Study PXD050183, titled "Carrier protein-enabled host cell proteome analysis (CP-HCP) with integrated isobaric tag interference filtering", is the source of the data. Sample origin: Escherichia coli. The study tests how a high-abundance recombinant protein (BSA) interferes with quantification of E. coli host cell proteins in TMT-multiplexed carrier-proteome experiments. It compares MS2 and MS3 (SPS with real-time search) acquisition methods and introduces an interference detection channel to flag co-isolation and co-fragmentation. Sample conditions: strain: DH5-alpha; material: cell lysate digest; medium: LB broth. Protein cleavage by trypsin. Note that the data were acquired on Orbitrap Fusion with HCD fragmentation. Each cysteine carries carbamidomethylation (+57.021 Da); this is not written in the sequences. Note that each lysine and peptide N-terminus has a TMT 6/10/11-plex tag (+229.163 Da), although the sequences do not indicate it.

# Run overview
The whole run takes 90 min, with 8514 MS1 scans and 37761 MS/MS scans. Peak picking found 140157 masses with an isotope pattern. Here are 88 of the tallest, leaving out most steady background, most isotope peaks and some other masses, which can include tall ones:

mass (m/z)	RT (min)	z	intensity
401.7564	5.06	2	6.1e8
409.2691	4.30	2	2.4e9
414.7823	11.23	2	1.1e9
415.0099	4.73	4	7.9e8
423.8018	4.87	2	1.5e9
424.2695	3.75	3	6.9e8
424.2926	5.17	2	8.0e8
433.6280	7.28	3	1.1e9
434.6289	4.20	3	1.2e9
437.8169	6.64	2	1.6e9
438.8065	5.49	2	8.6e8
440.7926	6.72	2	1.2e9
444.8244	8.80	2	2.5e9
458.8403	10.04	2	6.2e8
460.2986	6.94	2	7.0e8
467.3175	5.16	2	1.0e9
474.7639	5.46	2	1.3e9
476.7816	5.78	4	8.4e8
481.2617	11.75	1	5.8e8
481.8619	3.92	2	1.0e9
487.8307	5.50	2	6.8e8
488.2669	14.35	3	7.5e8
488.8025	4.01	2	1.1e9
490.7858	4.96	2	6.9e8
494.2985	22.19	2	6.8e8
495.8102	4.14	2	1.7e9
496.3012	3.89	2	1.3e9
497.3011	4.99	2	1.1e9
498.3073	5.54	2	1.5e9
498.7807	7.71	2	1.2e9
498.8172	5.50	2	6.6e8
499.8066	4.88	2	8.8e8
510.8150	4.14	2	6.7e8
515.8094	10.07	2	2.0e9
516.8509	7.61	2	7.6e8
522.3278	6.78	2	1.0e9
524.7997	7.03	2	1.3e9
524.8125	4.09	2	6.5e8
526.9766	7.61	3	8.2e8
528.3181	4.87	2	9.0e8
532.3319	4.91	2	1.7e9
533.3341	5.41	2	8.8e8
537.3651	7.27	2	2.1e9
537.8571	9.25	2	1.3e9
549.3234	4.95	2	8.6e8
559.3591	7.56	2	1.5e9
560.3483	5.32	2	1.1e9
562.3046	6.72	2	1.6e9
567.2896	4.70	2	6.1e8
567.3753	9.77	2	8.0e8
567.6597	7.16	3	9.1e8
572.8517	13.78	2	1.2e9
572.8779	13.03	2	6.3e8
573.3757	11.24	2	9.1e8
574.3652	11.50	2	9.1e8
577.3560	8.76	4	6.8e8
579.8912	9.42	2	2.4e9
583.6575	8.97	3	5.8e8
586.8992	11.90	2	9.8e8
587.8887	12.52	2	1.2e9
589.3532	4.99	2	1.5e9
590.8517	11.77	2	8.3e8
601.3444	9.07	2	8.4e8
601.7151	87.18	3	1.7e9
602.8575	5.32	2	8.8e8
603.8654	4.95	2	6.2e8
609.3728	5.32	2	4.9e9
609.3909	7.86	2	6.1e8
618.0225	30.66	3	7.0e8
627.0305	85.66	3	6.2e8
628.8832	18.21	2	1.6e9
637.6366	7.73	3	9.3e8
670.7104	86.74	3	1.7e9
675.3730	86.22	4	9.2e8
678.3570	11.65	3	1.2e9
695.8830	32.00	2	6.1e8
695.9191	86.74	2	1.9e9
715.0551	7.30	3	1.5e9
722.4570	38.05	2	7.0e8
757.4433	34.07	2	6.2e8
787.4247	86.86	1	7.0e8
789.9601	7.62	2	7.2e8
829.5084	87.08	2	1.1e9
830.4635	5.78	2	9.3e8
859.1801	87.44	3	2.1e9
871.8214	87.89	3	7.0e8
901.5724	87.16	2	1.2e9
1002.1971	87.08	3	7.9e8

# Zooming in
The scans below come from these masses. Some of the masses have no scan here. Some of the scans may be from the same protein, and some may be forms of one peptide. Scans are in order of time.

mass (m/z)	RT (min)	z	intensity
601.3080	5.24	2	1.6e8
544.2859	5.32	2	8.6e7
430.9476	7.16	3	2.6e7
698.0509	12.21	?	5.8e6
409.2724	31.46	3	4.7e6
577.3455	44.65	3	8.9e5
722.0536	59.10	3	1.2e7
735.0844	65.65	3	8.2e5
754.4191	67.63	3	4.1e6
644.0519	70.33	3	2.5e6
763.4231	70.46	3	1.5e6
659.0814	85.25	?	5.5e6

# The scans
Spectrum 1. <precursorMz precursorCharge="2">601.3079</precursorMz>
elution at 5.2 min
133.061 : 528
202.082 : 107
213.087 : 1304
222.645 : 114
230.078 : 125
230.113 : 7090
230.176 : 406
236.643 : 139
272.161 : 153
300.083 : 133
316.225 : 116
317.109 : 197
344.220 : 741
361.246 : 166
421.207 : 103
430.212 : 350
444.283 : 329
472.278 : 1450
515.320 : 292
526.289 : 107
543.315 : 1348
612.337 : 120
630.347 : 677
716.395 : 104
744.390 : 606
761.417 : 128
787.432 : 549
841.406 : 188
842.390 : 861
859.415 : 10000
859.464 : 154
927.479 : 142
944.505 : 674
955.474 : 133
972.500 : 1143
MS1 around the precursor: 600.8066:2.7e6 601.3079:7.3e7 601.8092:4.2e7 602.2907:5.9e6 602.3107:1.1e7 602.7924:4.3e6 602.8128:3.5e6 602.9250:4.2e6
Matches:
* NQASNDLPN [confident]
From: Acid stress chaperone HdeB (hdeB, P0AET2)
Identified fragments: 133.06 is y1 +N | 230.11 is y2 +P | 344.22 is b1 +N | 472.28 is b2 +Q | 543.32 is b3 +A | 630.35 is b4 +S | 744.39 is b5 +N | 859.42 is b6 +D | 972.50 is b7 +L | 213.09 is y2-NH3 | 526.29 is b3-NH3 | 612.34 is b4-H2O | 841.41 is b6-H2O | 842.39 is b6-NH3 | 955.47 is b7-NH3 | 316.23 is a1 | 444.28 is a2 | 515.32 is a3 | 716.40 is a5 | 944.51 is a7 | 202.08 is internal-SN | 230.08 is internal-ND | 317.11 is internal-SND

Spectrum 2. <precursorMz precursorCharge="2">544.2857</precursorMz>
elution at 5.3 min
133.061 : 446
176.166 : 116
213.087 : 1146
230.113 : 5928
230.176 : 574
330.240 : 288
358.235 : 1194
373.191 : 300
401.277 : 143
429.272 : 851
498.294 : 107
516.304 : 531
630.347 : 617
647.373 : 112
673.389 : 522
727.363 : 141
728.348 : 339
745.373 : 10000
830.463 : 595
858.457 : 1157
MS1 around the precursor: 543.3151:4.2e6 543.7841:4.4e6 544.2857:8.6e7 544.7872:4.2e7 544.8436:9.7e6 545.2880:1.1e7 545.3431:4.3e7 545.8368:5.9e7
Against scan 1, the neutral mass is about 114.04 Da lighter. Shared peaks include scan 1's y1 and y2. Shifted by that mass: scan 1's b2 to 358.24 (b1 here), b3 to 429.27 (b2 here), b4 to 516.30 (b3 here), b5 to 630.35 (b4 here), b6 to 745.37 (b5 here).
Matches:
* QASNDLPN [confident]
From: Acid stress chaperone HdeB (hdeB, P0AET2)
Identified fragments: 133.06 is y1 +N | 230.11 is y2 +P | 358.24 is b1 +Q | 429.27 is b2 +A | 516.30 is b3 +S | 630.35 is b4 +N | 745.37 is b5 +D | 858.46 is b6 +L | 213.09 is y2-NH3 | 498.29 is b3-H2O | 727.36 is b5-H2O | 728.35 is b5-NH3 | 330.24 is a1 | 401.28 is a2 | 830.46 is a6

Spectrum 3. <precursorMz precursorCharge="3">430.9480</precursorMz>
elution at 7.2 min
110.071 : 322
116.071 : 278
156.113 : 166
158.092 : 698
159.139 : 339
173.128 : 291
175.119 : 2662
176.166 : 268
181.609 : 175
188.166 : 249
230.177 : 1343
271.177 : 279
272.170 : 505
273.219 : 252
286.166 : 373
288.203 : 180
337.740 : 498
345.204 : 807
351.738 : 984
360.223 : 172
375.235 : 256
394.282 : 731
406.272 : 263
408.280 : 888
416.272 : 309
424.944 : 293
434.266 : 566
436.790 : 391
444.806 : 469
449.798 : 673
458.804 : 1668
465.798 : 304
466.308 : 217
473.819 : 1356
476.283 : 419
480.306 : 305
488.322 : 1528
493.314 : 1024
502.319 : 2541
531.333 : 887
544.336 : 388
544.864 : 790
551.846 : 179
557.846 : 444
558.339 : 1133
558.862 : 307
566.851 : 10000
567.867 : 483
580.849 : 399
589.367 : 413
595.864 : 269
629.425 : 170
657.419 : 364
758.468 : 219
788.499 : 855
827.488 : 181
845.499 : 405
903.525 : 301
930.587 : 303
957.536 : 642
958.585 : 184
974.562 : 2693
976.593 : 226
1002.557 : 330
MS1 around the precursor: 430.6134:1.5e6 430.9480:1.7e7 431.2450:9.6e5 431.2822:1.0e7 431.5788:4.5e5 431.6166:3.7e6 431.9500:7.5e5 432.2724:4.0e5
Matches:
* DKLTSLR [confident]
From: Transaldolase B (talB, P0A871)
Identified fragments: 175.12 is y1 +R | 288.20 is y2 +L | 375.24 is y3 +S | 476.28 is y4 +T | 589.37 is y5 +L | 473.82 is y6^2 +K | 345.20 is b1 +D | 351.74 is b2^2 +K | 408.28 is b3^2 +L | 458.80 is b4^2 +T | 502.32 is b5^2 +S | 558.86 is b6^2 +L | 158.09 is y1-NH3 | 271.18 is y2-NH3 | 449.80 is b4-H2O^2 | 493.31 is b5-H2O^2 | 424.94 is precursor-H2O^3

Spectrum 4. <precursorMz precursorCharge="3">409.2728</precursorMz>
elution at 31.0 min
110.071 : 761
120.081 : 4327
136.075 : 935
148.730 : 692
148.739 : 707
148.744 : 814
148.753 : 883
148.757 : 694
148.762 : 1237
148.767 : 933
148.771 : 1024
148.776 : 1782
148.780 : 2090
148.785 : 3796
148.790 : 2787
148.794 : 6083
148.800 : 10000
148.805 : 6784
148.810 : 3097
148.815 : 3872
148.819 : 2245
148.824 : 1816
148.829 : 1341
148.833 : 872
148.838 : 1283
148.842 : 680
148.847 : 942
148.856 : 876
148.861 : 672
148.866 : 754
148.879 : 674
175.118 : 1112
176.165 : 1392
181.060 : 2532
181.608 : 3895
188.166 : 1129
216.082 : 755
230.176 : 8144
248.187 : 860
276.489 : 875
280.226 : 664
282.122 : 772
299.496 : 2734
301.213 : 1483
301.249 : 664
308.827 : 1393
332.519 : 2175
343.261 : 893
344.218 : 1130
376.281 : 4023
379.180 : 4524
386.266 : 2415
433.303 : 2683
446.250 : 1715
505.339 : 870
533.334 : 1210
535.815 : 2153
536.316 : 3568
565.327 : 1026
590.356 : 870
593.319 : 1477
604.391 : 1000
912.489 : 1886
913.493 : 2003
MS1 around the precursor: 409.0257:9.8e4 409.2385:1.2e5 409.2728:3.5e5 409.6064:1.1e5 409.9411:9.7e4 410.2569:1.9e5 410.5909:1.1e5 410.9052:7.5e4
Matches: unknown

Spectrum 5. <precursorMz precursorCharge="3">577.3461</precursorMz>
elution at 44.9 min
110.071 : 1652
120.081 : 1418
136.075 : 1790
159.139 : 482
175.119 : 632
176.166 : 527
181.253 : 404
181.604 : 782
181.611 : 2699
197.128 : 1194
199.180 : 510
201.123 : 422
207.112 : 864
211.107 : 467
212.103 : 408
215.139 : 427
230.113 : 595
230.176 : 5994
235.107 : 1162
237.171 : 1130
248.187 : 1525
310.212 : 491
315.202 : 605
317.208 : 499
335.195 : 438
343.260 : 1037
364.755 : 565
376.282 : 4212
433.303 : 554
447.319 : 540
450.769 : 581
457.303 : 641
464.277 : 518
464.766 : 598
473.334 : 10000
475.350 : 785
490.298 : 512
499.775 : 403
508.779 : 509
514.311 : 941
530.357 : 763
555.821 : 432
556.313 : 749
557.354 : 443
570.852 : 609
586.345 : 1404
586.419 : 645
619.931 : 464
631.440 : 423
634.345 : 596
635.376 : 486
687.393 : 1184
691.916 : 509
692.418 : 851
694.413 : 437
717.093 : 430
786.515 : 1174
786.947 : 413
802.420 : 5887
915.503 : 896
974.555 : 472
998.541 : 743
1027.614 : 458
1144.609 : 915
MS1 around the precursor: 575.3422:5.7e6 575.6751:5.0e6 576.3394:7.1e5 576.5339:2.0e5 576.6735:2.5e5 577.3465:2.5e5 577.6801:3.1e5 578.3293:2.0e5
Matches:
* LNETDLTQIPK [confident]
From: Acid stress chaperone HdeB (hdeB, P0AET2)
Identified fragments: 376.28 is y1 +K | 473.33 is y2 +P | 237.17 is y2^2 | 586.42 is y3 +I | 343.26 is b1 +L | 457.30 is b2 +N | 586.35 is b3 +E | 687.39 is b4 +T | 802.42 is b5 +D | 915.50 is b6 +L | 1144.61 is b8 +TQ | 998.54 is b7-H2O

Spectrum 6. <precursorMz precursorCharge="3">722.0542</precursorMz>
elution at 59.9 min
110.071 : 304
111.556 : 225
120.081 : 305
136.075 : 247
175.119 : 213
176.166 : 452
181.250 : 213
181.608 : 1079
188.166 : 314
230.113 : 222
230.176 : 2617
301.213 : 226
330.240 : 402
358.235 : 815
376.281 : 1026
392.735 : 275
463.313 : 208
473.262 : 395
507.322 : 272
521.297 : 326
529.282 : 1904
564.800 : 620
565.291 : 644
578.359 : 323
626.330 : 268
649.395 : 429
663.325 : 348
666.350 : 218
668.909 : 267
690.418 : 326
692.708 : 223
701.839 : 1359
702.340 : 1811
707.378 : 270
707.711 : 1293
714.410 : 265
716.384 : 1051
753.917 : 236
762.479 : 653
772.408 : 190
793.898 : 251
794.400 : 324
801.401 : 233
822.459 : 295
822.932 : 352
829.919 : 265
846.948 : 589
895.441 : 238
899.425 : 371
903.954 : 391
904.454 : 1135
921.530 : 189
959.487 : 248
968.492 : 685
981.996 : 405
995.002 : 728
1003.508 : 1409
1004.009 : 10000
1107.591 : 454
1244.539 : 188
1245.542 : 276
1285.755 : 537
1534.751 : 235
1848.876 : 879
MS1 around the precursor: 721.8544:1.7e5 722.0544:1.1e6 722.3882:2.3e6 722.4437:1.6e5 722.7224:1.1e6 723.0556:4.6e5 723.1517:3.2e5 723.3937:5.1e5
Matches:
* QYTTVVADTGDIAAMK, carrying a sodium ion in place of a proton (+21.982 Da) at an undetermined site [fairly confident]
From: Transaldolase B (talB, P0A871)
Identified fragments: 376.28 is y1 +K | 507.32 is y2 +M | 578.36 is y3 +A | 649.40 is y4 +A | 762.48 is y5 +I | 529.28 is y8^2 +TGD[Cation:Na] | 903.95 is y15^2 | 358.24 is b1 +Q | 521.30 is b2 +Y | 822.46 is b5 +TTV | 921.53 is b6 +V | 1107.59 is b8 +AD | 663.33 is y11-NH3^2 | 895.44 is y15-NH3^2 | 330.24 is a1 | 716.38 is precursor-NH3^3 | 136.08 is imm(Y)

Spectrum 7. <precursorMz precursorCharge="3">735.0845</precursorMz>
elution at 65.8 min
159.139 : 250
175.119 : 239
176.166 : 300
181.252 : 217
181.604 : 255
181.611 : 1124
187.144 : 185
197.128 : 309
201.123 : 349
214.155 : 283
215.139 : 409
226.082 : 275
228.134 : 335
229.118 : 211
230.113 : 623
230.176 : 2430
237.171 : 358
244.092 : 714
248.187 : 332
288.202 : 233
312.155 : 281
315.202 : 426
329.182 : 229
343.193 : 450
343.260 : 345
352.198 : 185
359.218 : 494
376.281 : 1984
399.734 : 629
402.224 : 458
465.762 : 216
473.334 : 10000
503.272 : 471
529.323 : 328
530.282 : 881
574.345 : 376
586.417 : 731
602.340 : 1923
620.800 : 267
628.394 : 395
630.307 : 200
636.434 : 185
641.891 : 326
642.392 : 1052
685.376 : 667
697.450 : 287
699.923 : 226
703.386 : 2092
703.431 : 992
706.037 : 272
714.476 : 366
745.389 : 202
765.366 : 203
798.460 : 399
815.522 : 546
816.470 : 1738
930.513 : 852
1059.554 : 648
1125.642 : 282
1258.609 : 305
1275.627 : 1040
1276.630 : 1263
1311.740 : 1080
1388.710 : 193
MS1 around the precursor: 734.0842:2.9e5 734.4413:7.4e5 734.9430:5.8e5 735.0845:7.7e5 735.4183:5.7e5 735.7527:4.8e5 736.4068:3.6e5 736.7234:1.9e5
Compared with scan 5, this peptide measures about 473.22 Da heavier. The peaks in common include scan 5's y1, y2, y2^2 and y3. Moved by the same mass: scan 5's b1 to 816.47 (b6 here), b2 to 930.51 (b7 here), b3 to 1059.55 (b8 here), b5 to 1275.63 (b10 here), b6 to 1388.71 (b11 here).
Matches:
* GDTVTLNETDLTQIPK [confident]
From: Acid stress chaperone HdeB (hdeB, P0AET2)
Identified fragments: 376.28 is y1 +K | 473.33 is y2 +P | 237.17 is y2^2 | 586.42 is y3 +I | 714.48 is y4 +Q | 815.52 is y5 +T | 402.22 is b2 +GD | 503.27 is b3 +T | 602.34 is b4 +V | 703.39 is b5 +T | 816.47 is b6 +L | 930.51 is b7 +N | 1059.55 is b8 +E | 1275.63 is b10 +TD | 1388.71 is b11 +L | 697.45 is y4-NH3 | 685.38 is b5-H2O | 798.46 is b6-H2O | 1258.61 is b10-NH3 | 574.35 is a4 | 187.14 is internal-TL-CO | 197.13 is internal-TL-H2O | 201.12 is internal-TV | 215.14 is internal-TL | 226.08 is internal-NE-H2O | 228.13 is internal-LN | 229.12 is internal-DL | 230.11 is internal-TQ | 244.09 is internal-NE | 329.18 is internal-TLN | 1276.63 is b10 M+1

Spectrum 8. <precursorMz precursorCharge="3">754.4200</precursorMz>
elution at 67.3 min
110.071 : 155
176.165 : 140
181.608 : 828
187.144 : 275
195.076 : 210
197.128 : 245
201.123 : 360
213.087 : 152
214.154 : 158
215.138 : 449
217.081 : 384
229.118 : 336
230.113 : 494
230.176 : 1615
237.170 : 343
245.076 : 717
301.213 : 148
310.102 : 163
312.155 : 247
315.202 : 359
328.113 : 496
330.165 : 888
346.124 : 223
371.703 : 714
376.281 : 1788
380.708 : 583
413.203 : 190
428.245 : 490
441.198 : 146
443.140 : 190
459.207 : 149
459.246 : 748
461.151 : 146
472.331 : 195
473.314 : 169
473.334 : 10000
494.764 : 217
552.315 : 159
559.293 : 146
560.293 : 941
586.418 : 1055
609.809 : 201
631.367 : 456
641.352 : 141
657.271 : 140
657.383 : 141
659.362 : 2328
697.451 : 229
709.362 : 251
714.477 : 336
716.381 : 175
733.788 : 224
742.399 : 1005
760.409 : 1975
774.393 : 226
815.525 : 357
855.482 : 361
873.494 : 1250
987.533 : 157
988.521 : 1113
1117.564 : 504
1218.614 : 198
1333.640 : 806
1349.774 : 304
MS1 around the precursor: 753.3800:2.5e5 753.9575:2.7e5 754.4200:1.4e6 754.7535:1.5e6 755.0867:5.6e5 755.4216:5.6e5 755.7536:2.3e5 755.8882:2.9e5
Against scan 7, this peptide measures about 58.01 Da heavier. Recurring here: scan 7's y1, y2, y2^2, y3, y4 and y5. Shifted by that mass: scan 7's b7 to 988.52 (b8 here), b8 to 1117.56 (b9 here), b10 to 1333.64 (b11 here).
Matches:
* GGDTVTLN[Deamidated]ETDLTQIPK [confident]
From: Acid stress chaperone HdeB (hdeB, P0AET2)
Identified fragments: 376.28 is y1 +K | 473.33 is y2 +P | 237.17 is y2^2 | 586.42 is y3 +I | 714.48 is y4 +Q | 815.53 is y5 +T | 459.25 is b3 +GGD | 560.29 is b4 +T | 659.36 is b5 +V | 760.41 is b6 +T | 873.49 is b7 +L | 988.52 is b8 +N[Deamidated] | 1117.56 is b9 +E | 1218.61 is b10 +T | 1333.64 is b11 +D | 697.45 is y4-NH3 | 641.35 is b5-H2O | 742.40 is b6-H2O | 855.48 is b7-H2O | 631.37 is a5

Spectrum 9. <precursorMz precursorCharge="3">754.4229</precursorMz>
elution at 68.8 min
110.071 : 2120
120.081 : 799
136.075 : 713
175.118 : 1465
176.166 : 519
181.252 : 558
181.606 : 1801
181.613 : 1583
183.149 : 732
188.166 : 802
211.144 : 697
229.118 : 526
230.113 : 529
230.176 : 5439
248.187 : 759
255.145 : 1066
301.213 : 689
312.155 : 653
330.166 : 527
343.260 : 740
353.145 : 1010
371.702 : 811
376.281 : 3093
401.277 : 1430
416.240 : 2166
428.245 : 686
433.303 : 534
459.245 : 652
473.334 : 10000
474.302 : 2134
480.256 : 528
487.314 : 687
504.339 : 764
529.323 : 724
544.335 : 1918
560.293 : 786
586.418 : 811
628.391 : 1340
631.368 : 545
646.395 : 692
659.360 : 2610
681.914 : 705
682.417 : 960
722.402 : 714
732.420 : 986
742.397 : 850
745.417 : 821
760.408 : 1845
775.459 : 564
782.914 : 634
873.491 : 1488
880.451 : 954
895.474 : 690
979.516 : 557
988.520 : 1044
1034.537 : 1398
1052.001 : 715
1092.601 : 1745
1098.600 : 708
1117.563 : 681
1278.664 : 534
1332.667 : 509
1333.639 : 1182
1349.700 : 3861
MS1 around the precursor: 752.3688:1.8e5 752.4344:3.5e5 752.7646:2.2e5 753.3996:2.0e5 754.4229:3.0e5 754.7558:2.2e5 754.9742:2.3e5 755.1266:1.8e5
Same precursor as scan 8, but 2 min later. The peaks in common include that scan's b6, b7, b8, b9, b11, y1, y2 and y3.
Matches:
* GGDTVTLN[Deamidated]ETDLTQIPK [confident]
From: Acid stress chaperone HdeB (hdeB, P0AET2)
Identified fragments: 376.28 is y1 +K | 473.33 is y2 +P | 586.42 is y3 +I | 459.25 is b3 +GGD | 560.29 is b4 +T | 659.36 is b5 +V | 760.41 is b6 +T | 873.49 is b7 +L | 988.52 is b8 +N[Deamidated] | 1117.56 is b9 +E | 1333.64 is b11 +TD | 979.52 is y16-NH3^2 | 742.40 is b6-H2O | 631.37 is a5 | 312.16 is internal-TLN[Deamidated]-H2O | 330.17 is internal-TLN[Deamidated]

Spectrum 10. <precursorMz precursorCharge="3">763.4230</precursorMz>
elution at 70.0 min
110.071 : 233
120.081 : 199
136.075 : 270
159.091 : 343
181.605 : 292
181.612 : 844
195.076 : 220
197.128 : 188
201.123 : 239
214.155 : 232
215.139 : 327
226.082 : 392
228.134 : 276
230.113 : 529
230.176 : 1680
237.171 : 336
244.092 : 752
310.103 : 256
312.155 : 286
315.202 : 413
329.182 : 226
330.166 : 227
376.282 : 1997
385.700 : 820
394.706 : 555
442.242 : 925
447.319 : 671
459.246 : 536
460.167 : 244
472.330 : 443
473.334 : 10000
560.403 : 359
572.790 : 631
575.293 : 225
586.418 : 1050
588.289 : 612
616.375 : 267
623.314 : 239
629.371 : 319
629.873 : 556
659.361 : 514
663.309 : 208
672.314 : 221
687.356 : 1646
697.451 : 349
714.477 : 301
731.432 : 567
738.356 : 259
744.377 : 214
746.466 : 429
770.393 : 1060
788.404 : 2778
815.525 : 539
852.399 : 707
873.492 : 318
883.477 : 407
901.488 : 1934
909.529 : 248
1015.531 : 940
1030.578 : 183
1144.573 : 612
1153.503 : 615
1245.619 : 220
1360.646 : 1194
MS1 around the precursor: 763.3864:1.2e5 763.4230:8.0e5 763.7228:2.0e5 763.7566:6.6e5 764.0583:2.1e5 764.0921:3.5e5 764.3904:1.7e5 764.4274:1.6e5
Compared with scan 9, this peptide measures about 27.00 Da heavier. Recurring here: that scan's b3, y1, y2 and y3. Shifted by that mass: that scan's b8 to 1015.53, b9 to 1144.57, b11 to 1360.65.
Matches:
* GGDT[Formyl]VTLNETDLTQIPK [fairly confident]
From: Acid stress chaperone HdeB (hdeB, P0AET2)
Identified fragments: 376.28 is y1 +K | 473.33 is y2 +P | 237.17 is y2^2 | 586.42 is y3 +I | 714.48 is y4 +Q | 815.53 is y5 +T | 459.25 is b3 +GGD | 588.29 is b4 +T[Formyl] | 687.36 is b5 +V | 788.40 is b6 +T | 901.49 is b7 +L | 1015.53 is b8 +N | 1144.57 is b9 +E | 1245.62 is b10 +T | 1360.65 is b11 +D | 697.45 is y4-NH3 | 770.39 is b6-H2O | 883.48 is b7-H2O | 659.36 is a5 | 873.49 is a7 | 197.13 is internal-TL-H2O | 201.12 is internal-VT | 215.14 is internal-TL | 226.08 is internal-NE-H2O | 228.13 is internal-LN | 230.11 is internal-TQ | 244.09 is internal-NE | 312.16 is internal-T[Formyl]VT-H2O | 329.18 is internal-TLN | 330.17 is internal-T[Formyl]VT

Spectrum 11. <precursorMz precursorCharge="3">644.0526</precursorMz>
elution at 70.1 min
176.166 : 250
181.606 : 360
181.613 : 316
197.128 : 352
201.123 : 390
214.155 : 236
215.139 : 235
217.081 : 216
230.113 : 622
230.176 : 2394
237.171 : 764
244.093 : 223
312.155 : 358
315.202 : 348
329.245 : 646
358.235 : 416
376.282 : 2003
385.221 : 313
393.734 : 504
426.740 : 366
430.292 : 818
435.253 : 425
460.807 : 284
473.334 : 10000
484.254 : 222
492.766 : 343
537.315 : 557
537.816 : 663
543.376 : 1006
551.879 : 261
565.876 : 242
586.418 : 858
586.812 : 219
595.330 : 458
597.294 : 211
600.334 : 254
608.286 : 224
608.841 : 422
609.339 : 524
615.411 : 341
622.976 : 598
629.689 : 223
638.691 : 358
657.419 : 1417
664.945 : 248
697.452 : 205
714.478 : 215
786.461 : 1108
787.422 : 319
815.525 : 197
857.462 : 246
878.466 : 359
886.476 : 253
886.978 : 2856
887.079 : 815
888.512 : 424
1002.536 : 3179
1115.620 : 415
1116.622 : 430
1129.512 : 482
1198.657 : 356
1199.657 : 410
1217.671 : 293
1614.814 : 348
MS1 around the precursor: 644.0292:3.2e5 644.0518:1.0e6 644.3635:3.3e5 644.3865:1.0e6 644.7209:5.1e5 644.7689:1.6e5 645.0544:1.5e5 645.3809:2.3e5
Compared with scan 5, this peptide measures about 200.12 Da heavier. Shared peaks include that scan's y1, y2, y2^2 and y3. Shifted by that mass: scan 5's b1 to 543.38 (b3 here), b2 to 657.42 (b4 here), b3 to 786.46 (b5 here), b5 to 1002.54 (b7 here), b6 to 1115.62 (b8 here).
Matches:
* VTLNETDLTQIPK [confident]
From: Acid stress chaperone HdeB (hdeB, P0AET2)
Identified fragments: 376.28 is y1 +K | 473.33 is y2 +P | 237.17 is y2^2 | 586.42 is y3 +I | 714.48 is y4 +Q | 815.53 is y5 +T | 329.25 is b1 +V | 430.29 is b2 +T | 543.38 is b3 +L | 657.42 is b4 +N | 786.46 is b5 +E | 1002.54 is b7 +TD | 1115.62 is b8 +L | 697.45 is y4-NH3 | 1198.66 is b9-H2O | 1199.66 is b9-NH3 | 1116.62 is b8 M+1

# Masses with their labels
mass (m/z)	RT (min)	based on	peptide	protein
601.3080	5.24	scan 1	NQASNDLPN	hdeB
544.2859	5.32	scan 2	QASNDLPN	hdeB
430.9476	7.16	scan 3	DKLTSLR	talB
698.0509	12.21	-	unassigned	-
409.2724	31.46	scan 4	unassigned	-
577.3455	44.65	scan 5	LNETDLTQIPK	hdeB
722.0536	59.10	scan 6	QYTTVVADTGDIAAMK + a sodium ion in place of a proton (+21.982 Da) (site open)	talB
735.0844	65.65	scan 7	GDTVTLNETDLTQIPK	hdeB
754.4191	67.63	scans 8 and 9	GGDTVTLN[Deamidated]ETDLTQIPK	hdeB
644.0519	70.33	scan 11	VTLNETDLTQIPK	hdeB
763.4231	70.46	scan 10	GGDT[Formyl]VTLNETDLTQIPK	hdeB
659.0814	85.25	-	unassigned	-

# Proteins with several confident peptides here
- Scans 1, 2, 5, 7, 8, 9, 10 and 11: 6 peptides of Acid stress chaperone HdeB (hdeB, P0AET2). These scans cover residues 66-82 and 100-108 of its 108 residues.
- Scans 3 and 6: 2 peptides of Transaldolase B (talB, P0A871). These scans cover residues 3-25 of its 317 residues.